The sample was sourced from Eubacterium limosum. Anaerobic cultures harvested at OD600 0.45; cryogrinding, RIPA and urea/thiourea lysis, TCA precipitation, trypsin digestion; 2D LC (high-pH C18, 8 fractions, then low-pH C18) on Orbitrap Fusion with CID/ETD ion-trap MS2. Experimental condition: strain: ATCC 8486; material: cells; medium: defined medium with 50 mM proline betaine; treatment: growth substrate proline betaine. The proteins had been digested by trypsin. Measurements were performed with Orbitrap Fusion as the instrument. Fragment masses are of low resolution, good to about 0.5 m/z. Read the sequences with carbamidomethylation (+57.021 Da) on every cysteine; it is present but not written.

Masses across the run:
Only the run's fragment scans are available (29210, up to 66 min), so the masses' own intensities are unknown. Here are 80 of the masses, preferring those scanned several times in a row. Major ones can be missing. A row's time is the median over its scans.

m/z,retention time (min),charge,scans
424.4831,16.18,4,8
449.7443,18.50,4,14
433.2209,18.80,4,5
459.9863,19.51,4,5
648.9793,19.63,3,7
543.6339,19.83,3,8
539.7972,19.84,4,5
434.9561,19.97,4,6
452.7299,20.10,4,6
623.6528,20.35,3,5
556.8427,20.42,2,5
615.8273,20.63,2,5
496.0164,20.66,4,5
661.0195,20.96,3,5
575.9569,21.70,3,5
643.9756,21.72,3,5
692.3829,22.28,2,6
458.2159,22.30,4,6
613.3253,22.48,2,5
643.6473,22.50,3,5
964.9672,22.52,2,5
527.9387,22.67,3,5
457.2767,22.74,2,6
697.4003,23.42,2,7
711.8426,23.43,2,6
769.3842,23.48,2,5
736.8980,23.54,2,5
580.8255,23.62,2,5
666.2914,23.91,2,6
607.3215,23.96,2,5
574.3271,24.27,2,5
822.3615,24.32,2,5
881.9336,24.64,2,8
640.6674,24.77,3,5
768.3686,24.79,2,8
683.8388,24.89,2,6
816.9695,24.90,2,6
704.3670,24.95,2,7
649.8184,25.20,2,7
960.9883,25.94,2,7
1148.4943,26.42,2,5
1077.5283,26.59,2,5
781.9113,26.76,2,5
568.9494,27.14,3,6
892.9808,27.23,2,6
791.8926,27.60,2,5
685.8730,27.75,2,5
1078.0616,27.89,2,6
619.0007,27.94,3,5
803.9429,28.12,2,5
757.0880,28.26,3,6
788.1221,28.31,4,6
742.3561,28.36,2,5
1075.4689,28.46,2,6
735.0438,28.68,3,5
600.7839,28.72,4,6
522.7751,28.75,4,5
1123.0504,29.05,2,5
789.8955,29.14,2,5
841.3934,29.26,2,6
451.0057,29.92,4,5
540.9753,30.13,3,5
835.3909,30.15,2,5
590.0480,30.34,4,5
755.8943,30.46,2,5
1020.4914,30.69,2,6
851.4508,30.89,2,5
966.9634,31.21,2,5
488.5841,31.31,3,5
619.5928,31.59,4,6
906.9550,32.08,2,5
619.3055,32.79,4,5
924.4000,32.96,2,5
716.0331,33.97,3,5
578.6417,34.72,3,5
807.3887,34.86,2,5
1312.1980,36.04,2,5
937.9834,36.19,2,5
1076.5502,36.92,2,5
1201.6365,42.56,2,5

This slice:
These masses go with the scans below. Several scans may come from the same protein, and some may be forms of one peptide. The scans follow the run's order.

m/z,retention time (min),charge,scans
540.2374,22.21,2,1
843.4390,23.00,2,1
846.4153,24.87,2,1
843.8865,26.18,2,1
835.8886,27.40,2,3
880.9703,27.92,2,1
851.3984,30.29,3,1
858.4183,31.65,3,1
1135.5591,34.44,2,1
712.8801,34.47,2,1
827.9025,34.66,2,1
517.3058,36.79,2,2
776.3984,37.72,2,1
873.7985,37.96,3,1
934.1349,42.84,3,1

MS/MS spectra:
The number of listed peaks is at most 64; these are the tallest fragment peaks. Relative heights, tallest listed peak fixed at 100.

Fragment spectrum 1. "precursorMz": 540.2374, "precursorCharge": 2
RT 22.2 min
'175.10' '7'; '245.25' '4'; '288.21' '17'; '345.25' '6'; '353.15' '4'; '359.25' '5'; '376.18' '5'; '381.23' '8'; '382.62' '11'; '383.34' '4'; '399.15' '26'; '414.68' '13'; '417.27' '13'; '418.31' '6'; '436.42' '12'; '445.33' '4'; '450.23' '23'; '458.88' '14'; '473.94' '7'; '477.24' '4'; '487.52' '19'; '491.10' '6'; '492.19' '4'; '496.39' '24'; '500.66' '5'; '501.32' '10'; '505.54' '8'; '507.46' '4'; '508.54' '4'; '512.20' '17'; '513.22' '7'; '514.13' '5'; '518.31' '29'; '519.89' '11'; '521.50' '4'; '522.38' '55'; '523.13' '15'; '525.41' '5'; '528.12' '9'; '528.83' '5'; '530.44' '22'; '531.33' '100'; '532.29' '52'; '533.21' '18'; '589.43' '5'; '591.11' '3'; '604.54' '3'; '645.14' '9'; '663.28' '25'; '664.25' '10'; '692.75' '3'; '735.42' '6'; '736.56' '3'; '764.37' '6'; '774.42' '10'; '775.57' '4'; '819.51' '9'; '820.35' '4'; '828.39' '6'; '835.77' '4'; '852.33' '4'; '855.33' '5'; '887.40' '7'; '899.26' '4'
Interpretation: EDATMDELR (prob. 0.99)
Protein: ABC transporter ATP-binding protein (B2M23_06840, A0AAC9QT82)
Peak identities:
- y1, 175.10
- y2, 288.21
- y3, 417.27
- y4, 532.29
- y6, 764.37
- y6++, 382.62
- b4-H2O, 399.15
- b6-H2O, 645.14
- b8-H2O, 887.40
- b6 or y5, 663.28
- p-H2O++, 531.33
- y4 isotope, 533.21

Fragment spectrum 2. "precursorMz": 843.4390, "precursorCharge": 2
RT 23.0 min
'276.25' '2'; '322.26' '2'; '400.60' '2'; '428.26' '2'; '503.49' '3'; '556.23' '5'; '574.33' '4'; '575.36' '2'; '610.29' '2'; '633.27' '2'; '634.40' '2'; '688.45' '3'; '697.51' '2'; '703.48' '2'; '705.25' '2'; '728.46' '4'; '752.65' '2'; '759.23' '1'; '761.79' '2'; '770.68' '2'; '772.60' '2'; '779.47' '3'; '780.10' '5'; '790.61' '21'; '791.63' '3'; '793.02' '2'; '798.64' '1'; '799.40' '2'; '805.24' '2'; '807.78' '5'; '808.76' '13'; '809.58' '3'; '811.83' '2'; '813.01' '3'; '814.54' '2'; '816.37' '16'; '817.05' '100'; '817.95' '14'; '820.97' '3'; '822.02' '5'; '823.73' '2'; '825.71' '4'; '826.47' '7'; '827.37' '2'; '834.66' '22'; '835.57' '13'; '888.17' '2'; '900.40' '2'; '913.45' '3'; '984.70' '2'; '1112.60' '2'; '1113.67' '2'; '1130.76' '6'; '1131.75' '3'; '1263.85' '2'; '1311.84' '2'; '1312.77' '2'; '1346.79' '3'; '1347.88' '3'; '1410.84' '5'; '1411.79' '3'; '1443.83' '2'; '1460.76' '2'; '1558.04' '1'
Interpretation: KPNTDSLNLEAAGVEK (prob. 0.99)
Protein: Pyridine nucleotide-disulfide oxidoreductase (B2M23_07650, A0AAC9QTB7)
Peak identities:
- y2, 276.25
- y5, 503.49
- y6, 574.33
- y8, 816.37
- y11, 1130.76
- y13, 1346.79
- y14, 1460.76
- y15++, 779.47
- b5, 556.23
- b13, 1311.84
- b14, 1410.84
- y9-NH3, 913.45
- y11-NH3, 1113.67
- a7, 728.46
- p-H2O++, 834.66
- y6 isotope, 575.36
- y11 isotope, 1131.75
- b13 isotope, 1312.77
- b14 isotope, 1411.79

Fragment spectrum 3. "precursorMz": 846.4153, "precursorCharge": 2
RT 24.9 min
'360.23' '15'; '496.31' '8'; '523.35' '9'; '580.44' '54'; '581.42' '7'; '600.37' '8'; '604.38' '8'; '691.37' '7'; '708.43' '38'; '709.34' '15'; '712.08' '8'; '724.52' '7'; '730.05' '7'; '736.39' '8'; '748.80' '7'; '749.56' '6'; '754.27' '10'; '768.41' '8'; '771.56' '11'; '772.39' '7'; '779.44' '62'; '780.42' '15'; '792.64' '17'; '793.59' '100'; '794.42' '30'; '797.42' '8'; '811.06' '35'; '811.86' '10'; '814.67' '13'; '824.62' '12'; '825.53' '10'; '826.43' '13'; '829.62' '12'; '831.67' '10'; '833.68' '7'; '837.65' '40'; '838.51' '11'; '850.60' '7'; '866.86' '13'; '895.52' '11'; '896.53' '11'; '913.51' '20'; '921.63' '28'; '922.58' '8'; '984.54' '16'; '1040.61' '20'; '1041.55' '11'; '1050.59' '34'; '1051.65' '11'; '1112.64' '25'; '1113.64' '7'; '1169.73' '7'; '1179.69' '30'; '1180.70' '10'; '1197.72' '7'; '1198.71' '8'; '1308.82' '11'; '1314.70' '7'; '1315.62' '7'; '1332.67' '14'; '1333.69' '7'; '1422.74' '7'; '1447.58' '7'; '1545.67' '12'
Interpretation: VGLNEEEAAAQGYNVK (prob. 0.99)
Protein: Pyridine nucleotide-disulfide oxidoreductase (B2M23_07650, A0AAC9QTB7)
Peak identities:
- y3, 360.23
- y4, 523.35
- y5, 580.44
- y6, 708.43
- y7, 779.44
- y8, 850.60
- y9, 921.63
- y10, 1050.59
- y11, 1179.69
- y12, 1308.82
- y13, 1422.74
- y13++, 712.08
- y14++, 768.41
- b7, 771.56
- b9, 913.51
- b10, 984.54
- b11, 1112.64
- b12, 1169.73
- b13, 1332.67
- b15, 1545.67
- y6-NH3, 691.37
- b5-NH3, 496.31
- b7-NH3, 754.27
- b9-H2O, 895.52
- b9-NH3, 896.53
- b13-H2O, 1314.70
- p-H2O++, 837.65
- y5 isotope, 581.42
- y6 isotope, 709.34
- b7 isotope, 772.39
- y7 isotope, 780.42
- y9 isotope, 922.58
- y10 isotope, 1051.65
- b11 isotope, 1113.64
- y11 isotope, 1180.70
- b13 isotope, 1333.69

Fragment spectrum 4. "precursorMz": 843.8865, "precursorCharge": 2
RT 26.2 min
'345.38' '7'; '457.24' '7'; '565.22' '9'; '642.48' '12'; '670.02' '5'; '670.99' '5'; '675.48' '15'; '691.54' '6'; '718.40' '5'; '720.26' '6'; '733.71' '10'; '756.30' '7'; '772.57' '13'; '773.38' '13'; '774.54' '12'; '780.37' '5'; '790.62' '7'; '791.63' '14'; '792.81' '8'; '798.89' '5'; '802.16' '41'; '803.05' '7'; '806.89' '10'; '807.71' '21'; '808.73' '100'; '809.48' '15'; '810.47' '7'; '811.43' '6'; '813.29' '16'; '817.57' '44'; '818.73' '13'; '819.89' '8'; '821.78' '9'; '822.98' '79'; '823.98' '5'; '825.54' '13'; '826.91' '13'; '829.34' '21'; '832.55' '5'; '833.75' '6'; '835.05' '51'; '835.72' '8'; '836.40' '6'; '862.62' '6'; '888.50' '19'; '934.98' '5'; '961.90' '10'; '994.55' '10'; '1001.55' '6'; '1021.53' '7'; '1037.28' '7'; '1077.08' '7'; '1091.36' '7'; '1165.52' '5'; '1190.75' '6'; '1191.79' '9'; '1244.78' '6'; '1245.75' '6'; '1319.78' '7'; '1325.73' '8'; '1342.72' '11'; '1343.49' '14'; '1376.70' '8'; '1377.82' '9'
Interpretation: M(ox)YGGTCINVGCIPTK (prob. 0.99)
Protein: Pyridine nucleotide-disulfide oxidoreductase (B2M23_07650, A0AAC9QTB7)
Peak identities:
- y3, 345.38
- y6, 675.48
- y8, 888.50
- y9, 1001.55
- y12, 1319.78
- y13, 1376.70
- b12, 1342.72
- y11-H2O, 1244.78
- b9-H2O, 994.55
- b12-NH3, 1325.73
- p-H2O++, 835.05

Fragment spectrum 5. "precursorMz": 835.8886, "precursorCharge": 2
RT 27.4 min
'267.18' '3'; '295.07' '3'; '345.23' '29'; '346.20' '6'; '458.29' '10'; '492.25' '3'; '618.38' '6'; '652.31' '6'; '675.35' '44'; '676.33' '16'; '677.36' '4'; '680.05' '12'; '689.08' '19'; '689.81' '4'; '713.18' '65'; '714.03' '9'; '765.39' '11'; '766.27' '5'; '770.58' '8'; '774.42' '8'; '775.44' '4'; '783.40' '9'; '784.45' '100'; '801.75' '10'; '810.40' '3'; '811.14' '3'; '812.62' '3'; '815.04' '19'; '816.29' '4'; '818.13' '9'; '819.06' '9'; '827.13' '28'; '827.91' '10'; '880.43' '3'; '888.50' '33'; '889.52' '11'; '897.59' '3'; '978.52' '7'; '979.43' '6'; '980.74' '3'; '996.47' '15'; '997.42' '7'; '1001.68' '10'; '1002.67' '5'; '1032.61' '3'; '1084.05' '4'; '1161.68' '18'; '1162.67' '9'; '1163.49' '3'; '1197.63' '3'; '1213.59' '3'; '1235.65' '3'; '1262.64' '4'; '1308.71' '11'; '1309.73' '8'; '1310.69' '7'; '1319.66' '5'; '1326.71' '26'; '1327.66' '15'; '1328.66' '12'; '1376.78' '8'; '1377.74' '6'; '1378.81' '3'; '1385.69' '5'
Compared with scan 4, this peptide measures about 16.00 Da lighter. Shared peaks include that scan's y3, y6, y8, y9, y12 and y13. Moved by the same mass: that scan's b12 to 1326.71.
Interpretation: MYGGTCINVGCIPTK (prob. 0.99)
Protein: Pyridine nucleotide-disulfide oxidoreductase (B2M23_07650, A0AAC9QTB7)
Peak identities:
- y3, 345.23
- y4, 458.29
- y5, 618.38
- y6, 675.35
- y7, 774.42
- y8, 888.50
- y9, 1001.68
- y10, 1161.68
- y11, 1262.64
- y12, 1319.66
- y13, 1376.78
- y13++, 689.08
- y14++, 770.58
- b2, 295.07
- b7, 783.40
- b9, 996.47
- b11, 1213.59
- b12, 1326.71
- y13-H2O++, 680.05
- b5-H2O, 492.25
- b6-H2O, 652.31
- b7-H2O, 765.39
- b8-NH3, 880.43
- b9-H2O, 978.52
- b12-H2O, 1308.71
- a2, 267.18
- p-H2O++, 827.13
- y6 isotope, 676.33
- b7-H2O isotope, 766.27
- y7 isotope, 775.44
- y8 isotope, 889.52
- b9 isotope, 997.42
- y9 isotope, 1002.67
- y10 isotope, 1162.67
- b12-H2O isotope, 1309.73
- b12 isotope, 1327.66
- y13 isotope, 1377.74

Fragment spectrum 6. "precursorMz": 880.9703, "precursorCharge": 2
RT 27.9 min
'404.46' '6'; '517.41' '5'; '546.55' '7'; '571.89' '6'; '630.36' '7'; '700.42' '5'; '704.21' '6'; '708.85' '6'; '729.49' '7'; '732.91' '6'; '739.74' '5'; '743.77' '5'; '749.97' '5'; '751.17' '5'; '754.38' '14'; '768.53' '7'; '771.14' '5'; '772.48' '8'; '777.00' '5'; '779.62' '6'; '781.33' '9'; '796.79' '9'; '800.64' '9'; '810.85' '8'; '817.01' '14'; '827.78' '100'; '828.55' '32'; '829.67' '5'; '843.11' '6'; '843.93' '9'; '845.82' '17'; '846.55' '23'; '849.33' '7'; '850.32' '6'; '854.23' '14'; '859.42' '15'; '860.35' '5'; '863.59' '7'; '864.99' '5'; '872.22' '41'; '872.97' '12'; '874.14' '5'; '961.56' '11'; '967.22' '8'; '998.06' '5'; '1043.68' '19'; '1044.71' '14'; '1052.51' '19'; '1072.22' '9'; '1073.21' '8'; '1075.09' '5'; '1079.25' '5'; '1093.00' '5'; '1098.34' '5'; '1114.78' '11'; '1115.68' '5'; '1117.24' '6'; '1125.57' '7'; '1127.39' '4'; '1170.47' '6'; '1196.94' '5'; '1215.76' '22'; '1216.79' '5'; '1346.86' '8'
Interpretation: KGGTAMTAGADAVLIATGR (prob. 0.99)
Protein: Pyridine nucleotide-disulfide oxidoreductase (B2M23_07650, A0AAC9QTB7)
Peak identities:
- y4, 404.46
- y5, 517.41
- y7, 729.49
- y8, 800.64
- y11, 1043.68
- y12, 1114.78
- y13, 1215.76
- y14, 1346.86
- y18++, 817.01
- b10, 846.55
- b11, 961.56
- b7-NH3, 630.36
- b8-H2O, 700.42
- p-H2O++, 872.22
- y11 isotope, 1044.71
- y12 isotope, 1115.68

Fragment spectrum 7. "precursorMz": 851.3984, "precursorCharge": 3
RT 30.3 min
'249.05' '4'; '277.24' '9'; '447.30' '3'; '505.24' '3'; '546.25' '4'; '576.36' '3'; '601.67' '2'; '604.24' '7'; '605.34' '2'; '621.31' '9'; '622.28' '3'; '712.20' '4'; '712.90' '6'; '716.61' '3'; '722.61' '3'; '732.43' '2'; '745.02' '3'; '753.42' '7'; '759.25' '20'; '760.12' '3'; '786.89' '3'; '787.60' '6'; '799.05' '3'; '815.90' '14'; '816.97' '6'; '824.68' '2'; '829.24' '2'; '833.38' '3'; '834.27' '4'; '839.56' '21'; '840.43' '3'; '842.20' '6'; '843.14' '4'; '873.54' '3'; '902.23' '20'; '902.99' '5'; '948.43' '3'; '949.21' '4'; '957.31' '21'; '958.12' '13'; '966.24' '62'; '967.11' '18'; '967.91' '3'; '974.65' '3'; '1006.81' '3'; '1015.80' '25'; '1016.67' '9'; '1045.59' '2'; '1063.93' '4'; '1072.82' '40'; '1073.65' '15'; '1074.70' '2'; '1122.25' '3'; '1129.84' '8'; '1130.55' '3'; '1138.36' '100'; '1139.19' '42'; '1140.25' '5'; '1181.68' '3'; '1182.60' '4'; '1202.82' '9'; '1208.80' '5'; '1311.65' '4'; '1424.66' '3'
Interpretation: FEMNVQTEEIENAGNEAVVHYK at M+1 (prob. 0.90)
Protein: Pyridine nucleotide-disulfide oxidoreductase (B2M23_07650, A0AAC9QTB7)
Peak identities:
- y3, 447.30
- y4, 546.25
- y6, 716.61
- y13++, 722.61
- y14++, 786.89
- y16++, 902.23
- y17++, 966.24
- y18++, 1015.80
- y19++, 1072.82
- y20++, 1138.36
- y21++, 1202.82
- b2, 277.24
- b5, 621.31
- y17-H2O++, 957.31
- b4-NH3, 505.24
- b5-NH3, 604.24
- b6-NH3, 732.43
- b7-NH3, 833.38
- y20+++ or b13-H2O++, 759.25
- b5-NH3 isotope, 605.34
- b5 isotope, 622.28

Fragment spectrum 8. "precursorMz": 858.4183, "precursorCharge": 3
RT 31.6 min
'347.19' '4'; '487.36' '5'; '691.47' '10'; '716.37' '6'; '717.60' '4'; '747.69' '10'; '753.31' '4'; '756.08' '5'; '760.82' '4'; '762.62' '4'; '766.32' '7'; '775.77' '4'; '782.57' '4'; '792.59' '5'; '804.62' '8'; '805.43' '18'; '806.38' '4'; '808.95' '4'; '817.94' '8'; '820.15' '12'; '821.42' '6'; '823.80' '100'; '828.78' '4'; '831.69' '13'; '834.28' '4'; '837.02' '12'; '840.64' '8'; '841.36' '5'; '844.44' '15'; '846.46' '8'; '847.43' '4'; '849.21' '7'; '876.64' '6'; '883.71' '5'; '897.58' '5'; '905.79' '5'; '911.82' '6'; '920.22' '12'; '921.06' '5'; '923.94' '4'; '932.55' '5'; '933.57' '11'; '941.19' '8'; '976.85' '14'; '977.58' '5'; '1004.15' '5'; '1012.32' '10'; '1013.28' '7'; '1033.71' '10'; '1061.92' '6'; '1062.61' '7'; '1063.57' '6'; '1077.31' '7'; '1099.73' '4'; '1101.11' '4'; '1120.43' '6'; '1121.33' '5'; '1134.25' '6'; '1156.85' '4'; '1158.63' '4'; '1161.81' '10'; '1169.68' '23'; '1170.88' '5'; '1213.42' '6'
Interpretation: no peptide assigned

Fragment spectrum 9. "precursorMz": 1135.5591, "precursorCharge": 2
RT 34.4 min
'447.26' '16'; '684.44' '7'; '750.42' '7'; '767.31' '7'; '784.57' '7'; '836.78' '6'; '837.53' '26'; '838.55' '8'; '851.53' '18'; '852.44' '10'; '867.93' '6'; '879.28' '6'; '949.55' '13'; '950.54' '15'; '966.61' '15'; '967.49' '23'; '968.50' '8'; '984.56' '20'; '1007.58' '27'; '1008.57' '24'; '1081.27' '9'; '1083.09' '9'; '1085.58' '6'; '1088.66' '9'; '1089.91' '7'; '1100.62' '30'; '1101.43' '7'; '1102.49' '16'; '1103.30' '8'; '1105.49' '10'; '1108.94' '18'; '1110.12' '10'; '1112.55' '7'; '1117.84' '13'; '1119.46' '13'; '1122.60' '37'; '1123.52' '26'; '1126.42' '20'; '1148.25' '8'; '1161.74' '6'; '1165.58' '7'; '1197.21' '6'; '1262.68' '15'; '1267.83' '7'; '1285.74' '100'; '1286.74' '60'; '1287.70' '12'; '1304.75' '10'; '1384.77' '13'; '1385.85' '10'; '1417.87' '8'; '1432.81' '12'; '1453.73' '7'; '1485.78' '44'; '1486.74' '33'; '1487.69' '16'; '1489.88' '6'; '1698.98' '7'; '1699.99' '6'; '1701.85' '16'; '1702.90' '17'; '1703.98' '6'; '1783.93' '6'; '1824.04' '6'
Interpretation: LNDLDNVTVYN(deam)GLGSFVSANR at M+1 (prob. 0.80)
Protein: Pyridine nucleotide-disulfide oxidoreductase (B2M23_07650, A0AAC9QTB7), if the peptide is right
Peak identities:
- y4, 447.26
- y8, 837.53
- y9, 950.54
- y10, 1007.58
- y11, 1122.60
- y12, 1285.74
- y13, 1384.77
- y14, 1485.78
- y16, 1698.98
- b7, 784.57
- b9, 984.56
- b11, 1262.68
- b13, 1432.81
- b14, 1489.88
- y11-NH3, 1105.49
- b7-NH3, 767.31
- b9-H2O, 966.61
- b9-NH3, 967.49
- p-H2O++, 1126.42
- y8 isotope, 838.55
- b9-NH3 isotope, 968.50
- y11 isotope, 1123.52
- y12 isotope, 1286.74
- y13 isotope, 1385.85
- y14 isotope, 1486.74
- y16 isotope, 1699.99

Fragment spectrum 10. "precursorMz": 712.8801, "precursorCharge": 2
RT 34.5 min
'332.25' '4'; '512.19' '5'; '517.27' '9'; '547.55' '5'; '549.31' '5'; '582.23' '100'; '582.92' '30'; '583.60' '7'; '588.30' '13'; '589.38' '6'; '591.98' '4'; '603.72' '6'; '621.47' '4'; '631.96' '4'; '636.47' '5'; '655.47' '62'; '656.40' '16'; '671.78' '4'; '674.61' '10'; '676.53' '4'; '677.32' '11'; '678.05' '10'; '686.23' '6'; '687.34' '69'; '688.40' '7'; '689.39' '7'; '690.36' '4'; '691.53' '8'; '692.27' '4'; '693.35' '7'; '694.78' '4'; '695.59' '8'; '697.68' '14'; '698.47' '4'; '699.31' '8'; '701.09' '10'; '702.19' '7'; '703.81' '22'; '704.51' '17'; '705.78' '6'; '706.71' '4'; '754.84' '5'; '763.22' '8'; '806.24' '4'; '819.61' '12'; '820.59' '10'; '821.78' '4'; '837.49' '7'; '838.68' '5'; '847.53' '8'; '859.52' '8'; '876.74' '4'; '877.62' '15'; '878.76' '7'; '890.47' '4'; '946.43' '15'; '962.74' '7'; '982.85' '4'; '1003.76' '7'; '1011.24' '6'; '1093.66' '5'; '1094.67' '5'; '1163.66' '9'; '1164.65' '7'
Interpretation: AFLFSGTIADNLR (prob. 0.99)
Protein: ABC transporter ATP-binding protein (B2M23_06840, A0AAC9QT82)
Peak identities:
- y4, 517.27
- y5, 588.30
- y8, 859.52
- y9, 946.43
- y10, 1093.66
- y12++, 677.32
- b3, 332.25
- b8, 837.49
- b8-H2O, 819.61
- b9-H2O, 890.47
- p-H2O++, 703.81
- y5 isotope, 589.38
- b8 isotope, 838.68

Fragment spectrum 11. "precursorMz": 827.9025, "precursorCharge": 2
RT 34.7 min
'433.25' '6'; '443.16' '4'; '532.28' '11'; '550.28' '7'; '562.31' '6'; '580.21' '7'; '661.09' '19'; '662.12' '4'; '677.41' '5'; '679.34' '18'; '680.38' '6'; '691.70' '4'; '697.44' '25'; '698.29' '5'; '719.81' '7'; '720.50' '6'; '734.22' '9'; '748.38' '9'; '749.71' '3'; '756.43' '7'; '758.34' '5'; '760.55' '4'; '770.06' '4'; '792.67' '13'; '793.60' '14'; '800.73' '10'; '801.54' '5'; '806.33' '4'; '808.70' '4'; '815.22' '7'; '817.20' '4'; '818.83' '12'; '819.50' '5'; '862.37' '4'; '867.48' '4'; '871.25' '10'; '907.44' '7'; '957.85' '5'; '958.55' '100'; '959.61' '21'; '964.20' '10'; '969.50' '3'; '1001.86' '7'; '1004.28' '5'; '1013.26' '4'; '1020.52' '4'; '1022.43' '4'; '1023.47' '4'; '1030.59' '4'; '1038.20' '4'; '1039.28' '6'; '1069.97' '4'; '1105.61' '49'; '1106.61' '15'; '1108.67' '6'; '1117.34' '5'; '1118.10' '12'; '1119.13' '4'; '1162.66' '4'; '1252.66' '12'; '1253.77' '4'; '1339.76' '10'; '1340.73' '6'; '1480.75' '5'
Interpretation: TDVSFFPLSEDEIR (prob. 0.99)
Protein: dTTP/UTP pyrophosphatase (B2M23_05620, A0AAC9W2E4)
Peak identities:
- y6, 748.38
- y8, 958.55
- y9, 1105.61
- y10, 1252.66
- y11, 1339.76
- b5, 550.28
- b6, 697.44
- b8, 907.44
- b13, 1480.75
- b6-H2O, 679.34
- y4 or b5-H2O, 532.28
- p-H2O++, 818.83
- b6-H2O isotope, 680.38
- b6 isotope, 698.29
- y8 isotope, 959.61
- y9 isotope, 1106.61
- y10 isotope, 1253.77
- y11 isotope, 1340.73

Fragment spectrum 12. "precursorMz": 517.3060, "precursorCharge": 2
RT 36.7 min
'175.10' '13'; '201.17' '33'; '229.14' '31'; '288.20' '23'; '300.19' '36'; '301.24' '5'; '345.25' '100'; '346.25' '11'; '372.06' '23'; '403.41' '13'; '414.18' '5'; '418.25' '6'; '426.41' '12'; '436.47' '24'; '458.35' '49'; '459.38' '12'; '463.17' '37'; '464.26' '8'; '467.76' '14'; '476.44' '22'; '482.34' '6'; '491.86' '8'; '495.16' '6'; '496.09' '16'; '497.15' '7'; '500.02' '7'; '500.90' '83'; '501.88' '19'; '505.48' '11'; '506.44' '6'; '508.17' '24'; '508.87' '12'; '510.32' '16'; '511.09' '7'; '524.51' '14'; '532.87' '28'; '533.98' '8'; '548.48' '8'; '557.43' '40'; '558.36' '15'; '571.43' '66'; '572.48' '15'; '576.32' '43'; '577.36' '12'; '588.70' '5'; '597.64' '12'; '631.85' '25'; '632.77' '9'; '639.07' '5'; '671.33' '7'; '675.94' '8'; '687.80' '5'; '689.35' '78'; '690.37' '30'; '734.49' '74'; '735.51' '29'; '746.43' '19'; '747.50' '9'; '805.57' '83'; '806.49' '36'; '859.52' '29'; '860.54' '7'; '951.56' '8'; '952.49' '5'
Interpretation: DLAYLLGIR (prob. 0.99)
Protein: Transcriptional regulator (B2M23_14755, A0AAC9QW40)
Peak identities:
- y1, 175.10
- y2, 288.20
- y3, 345.25
- y4, 458.35
- y5, 571.43
- y6, 734.49
- y7, 805.57
- y7++, 403.41
- b2, 229.14
- b3, 300.19
- b4, 463.17
- b5, 576.32
- b6, 689.35
- b7, 746.43
- b8, 859.52
- b6-H2O, 671.33
- a2, 201.17
- y4 isotope, 459.38
- b4 isotope, 464.26
- y5 isotope, 572.48
- b5 isotope, 577.36
- b6 isotope, 690.37
- y6 isotope, 735.51
- b7 isotope, 747.50
- y7 isotope, 806.49
- b8 isotope, 860.54

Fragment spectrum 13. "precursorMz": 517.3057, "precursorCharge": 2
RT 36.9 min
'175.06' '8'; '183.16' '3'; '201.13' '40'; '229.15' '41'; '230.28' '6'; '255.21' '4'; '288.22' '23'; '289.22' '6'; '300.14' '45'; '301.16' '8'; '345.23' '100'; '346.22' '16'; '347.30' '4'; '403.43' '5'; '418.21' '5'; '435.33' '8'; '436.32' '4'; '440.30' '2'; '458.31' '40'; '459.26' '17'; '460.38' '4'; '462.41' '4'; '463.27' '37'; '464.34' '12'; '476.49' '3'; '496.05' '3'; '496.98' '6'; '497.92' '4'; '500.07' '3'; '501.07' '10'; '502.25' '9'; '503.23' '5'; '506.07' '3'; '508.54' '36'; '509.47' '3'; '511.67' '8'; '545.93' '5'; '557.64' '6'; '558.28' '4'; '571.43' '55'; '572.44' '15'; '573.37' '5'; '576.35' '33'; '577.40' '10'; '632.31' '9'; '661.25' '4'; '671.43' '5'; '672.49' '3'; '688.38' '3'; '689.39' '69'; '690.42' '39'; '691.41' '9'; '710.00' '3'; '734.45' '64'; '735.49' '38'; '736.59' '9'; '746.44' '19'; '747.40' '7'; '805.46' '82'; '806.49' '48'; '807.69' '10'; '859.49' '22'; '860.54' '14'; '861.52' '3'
Same precursor as scan 12 and at about the same time. Recurring here: scan 12's b8, y1, y2, y3, y4, y5, y6 and y7.
Interpretation: DLAYLLGIR (prob. 0.99)
Protein: Transcriptional regulator (B2M23_14755, A0AAC9QW40)
Peak identities:
- y1, 175.06
- y2, 288.22
- y3, 345.23
- y4, 458.31
- y5, 571.43
- y6, 734.45
- y7, 805.46
- b2, 229.15
- b3, 300.14
- b4, 463.27
- b5, 576.35
- b6, 689.39
- b7, 746.44
- b8, 859.49
- y4-H2O, 440.30
- b5-H2O, 558.28
- b6-H2O, 671.43
- a2, 201.13
- p-H2O++, 508.54
- b4 isotope, 464.34
- y5 isotope, 572.44
- b5 isotope, 577.40
- b6-H2O isotope, 672.49
- b6 isotope, 690.42
- y6 isotope, 735.49
- b7 isotope, 747.40
- y7 isotope, 806.49
- b8 isotope, 860.54

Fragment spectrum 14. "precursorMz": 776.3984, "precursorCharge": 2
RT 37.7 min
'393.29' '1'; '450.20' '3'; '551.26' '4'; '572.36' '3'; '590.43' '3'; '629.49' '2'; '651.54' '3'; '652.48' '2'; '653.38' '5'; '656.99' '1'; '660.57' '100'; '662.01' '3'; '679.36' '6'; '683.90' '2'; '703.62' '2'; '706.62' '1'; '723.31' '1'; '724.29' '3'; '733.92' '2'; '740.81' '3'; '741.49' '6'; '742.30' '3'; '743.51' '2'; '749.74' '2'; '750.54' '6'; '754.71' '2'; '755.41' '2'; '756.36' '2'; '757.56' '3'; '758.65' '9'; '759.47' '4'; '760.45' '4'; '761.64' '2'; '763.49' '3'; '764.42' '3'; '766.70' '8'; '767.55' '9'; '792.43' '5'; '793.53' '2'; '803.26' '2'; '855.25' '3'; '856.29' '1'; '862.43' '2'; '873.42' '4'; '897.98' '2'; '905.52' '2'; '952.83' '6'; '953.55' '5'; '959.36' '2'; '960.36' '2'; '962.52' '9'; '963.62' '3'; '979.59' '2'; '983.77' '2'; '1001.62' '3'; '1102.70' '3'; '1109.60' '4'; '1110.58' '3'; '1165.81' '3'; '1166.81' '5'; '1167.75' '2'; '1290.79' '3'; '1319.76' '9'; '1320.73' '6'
Interpretation: TMPLFGLLQTGMDK (prob. 0.99)
Protein: ABC transporter ATP-binding protein (B2M23_06840, A0AAC9QT82)
Peak identities:
- y3, 393.29
- y4, 450.20
- y5, 551.26
- y6, 679.36
- y7, 792.43
- y8, 905.52
- y9, 962.52
- y10, 1109.60
- y12, 1319.76
- y12++, 660.57
- b5, 590.43
- b7, 760.45
- b8, 873.42
- b9, 1001.62
- b10, 1102.70
- b12, 1290.79
- b5-H2O, 572.36
- b6-H2O, 629.49
- p-H2O++, 767.55
- y7 isotope, 793.53
- y9 isotope, 963.62
- y10 isotope, 1110.58
- y12 isotope, 1320.73

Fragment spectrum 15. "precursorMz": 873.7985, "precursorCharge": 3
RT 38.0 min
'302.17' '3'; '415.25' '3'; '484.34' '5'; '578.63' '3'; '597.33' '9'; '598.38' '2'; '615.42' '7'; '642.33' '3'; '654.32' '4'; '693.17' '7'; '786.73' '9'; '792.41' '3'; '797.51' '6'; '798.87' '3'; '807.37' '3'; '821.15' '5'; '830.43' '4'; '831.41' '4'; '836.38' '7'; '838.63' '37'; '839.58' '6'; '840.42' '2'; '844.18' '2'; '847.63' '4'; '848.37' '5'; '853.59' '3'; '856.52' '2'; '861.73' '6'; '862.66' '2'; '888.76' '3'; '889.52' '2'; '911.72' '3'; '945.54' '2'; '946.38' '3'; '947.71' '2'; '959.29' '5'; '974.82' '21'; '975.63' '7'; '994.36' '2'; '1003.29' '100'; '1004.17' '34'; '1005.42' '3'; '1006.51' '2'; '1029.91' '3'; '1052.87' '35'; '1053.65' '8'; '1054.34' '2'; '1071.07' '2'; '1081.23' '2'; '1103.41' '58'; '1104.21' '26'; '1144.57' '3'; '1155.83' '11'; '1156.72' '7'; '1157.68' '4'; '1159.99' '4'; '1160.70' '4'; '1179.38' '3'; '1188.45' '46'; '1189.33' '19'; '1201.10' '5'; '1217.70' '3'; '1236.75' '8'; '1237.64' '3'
Interpretation: IMGLTVGGDDYITKPFNPLEVIAR (prob. 0.99)
Protein: Stage 0 sporulation protein A homolog (B2M23_00510, A0A0U2VQE7)
Peak identities:
- y7, 797.51
- y8, 911.72
- y10, 1155.83
- y12++, 693.17
- y15++, 888.76
- y17++, 974.82
- y18++, 1003.29
- y19++, 1052.87
- y20++, 1103.41
- y22++, 1188.45
- b3, 302.17
- b4, 415.25
- b6, 615.42
- y22-H2O+++, 786.73
- b6-H2O, 597.33
- b6-H2O isotope, 598.38
- y10 isotope, 1156.72

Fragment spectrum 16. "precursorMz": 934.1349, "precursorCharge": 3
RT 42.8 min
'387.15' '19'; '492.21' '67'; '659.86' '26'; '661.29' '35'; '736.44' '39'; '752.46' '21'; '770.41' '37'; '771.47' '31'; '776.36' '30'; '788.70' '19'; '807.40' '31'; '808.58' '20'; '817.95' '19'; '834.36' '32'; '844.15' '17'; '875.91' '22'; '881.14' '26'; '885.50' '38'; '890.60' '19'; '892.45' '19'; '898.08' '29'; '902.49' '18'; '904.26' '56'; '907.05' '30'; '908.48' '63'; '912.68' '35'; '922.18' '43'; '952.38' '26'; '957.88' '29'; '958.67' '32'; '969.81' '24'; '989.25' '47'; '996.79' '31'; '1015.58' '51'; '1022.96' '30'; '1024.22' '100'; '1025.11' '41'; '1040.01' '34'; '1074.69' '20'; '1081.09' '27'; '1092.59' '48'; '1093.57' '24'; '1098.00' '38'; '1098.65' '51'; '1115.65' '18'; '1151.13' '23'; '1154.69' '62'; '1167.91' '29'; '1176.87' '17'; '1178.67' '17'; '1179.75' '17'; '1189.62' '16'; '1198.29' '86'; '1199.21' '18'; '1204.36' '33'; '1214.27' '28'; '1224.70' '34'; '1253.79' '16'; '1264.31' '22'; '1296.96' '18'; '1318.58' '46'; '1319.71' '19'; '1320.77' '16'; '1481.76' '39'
Interpretation: ISEVLDLDPEIADAPAELTAMLSEEK at M+1 (prob. 0.90)
Protein: ABC transporter ATP-binding protein (B2M23_06840, A0AAC9QT82)
Peak identities:
- y4, 492.21
- y6, 736.44
- y7, 807.40
- y8, 908.48
- y12, 1318.58
- y12++, 659.86
- y15++, 788.70
- y18++, 957.88
- y19++, 1015.58
- b7, 770.41
- b8, 885.50
- b11, 1224.70
- b14, 1481.76
- b21++, 1098.00
- b22++, 1154.69
- b23++, 1198.29
- y3-H2O, 387.15
- b7-H2O, 752.46
- b17-H2O++, 881.14
- b24-H2O++, 1253.79
- y7 isotope, 808.58
- y12 isotope, 1319.71

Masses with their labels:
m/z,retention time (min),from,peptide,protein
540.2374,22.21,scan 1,EDATMDELR,ABC transporter ATP-binding protein (A0AAC9QT82)
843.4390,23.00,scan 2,KPNTDSLNLEAAGVEK,Pyridine nucleotide-disulfide oxidoreductase (A0AAC9QTB7)
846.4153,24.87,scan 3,VGLNEEEAAAQGYNVK,Pyridine nucleotide-disulfide oxidoreductase (A0AAC9QTB7)
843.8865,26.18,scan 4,M(ox)YGGTCINVGCIPTK,Pyridine nucleotide-disulfide oxidoreductase (A0AAC9QTB7)
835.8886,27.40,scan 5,MYGGTCINVGCIPTK,Pyridine nucleotide-disulfide oxidoreductase (A0AAC9QTB7)
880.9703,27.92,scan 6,KGGTAMTAGADAVLIATGR,Pyridine nucleotide-disulfide oxidoreductase (A0AAC9QTB7)
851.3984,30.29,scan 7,FEMNVQTEEIENAGNEAVVHYK at M+1,Pyridine nucleotide-disulfide oxidoreductase (A0AAC9QTB7)
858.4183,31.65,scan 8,unassigned,-
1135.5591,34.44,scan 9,LNDLDNVTVYN(deam)GLGSFVSANR at M+1 (uncertain),"Pyridine nucleotide-disulfide oxidoreductase (A0AAC9QTB7), if the peptide is right"
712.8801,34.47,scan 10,AFLFSGTIADNLR,ABC transporter ATP-binding protein (A0AAC9QT82)
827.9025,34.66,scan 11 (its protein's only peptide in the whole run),TDVSFFPLSEDEIR,dTTP/UTP pyrophosphatase (A0AAC9W2E4) (rests on one peptide)
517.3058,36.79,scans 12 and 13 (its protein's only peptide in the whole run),DLAYLLGIR,Transcriptional regulator (A0AAC9QW40) (rests on one peptide)
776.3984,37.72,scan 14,TMPLFGLLQTGMDK,ABC transporter ATP-binding protein (A0AAC9QT82)
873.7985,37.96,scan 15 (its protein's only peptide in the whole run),IMGLTVGGDDYITKPFNPLEVIAR,Stage 0 sporulation protein A homolog (A0A0U2VQE7) (rests on one peptide)
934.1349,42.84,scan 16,ISEVLDLDPEIADAPAELTAMLSEEK at M+1,ABC transporter ATP-binding protein (A0AAC9QT82)

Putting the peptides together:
- Scans 1, 10, 14 and 16: 4 peptides of ABC transporter ATP-binding protein (B2M23_06840, A0AAC9QT82). These scans cover residues 177-190, 306-331, 416-428 and 432-440 of its 575 residues.
- Scans 2, 3, 4, 5, 6 and 7: 5 peptides of Pyridine nucleotide-disulfide oxidoreductase (B2M23_07650, A0AAC9QTB7). These scans cover residues 38-52, 228-284 and 356-371 of its 454 residues. Scan 9 may belong here too.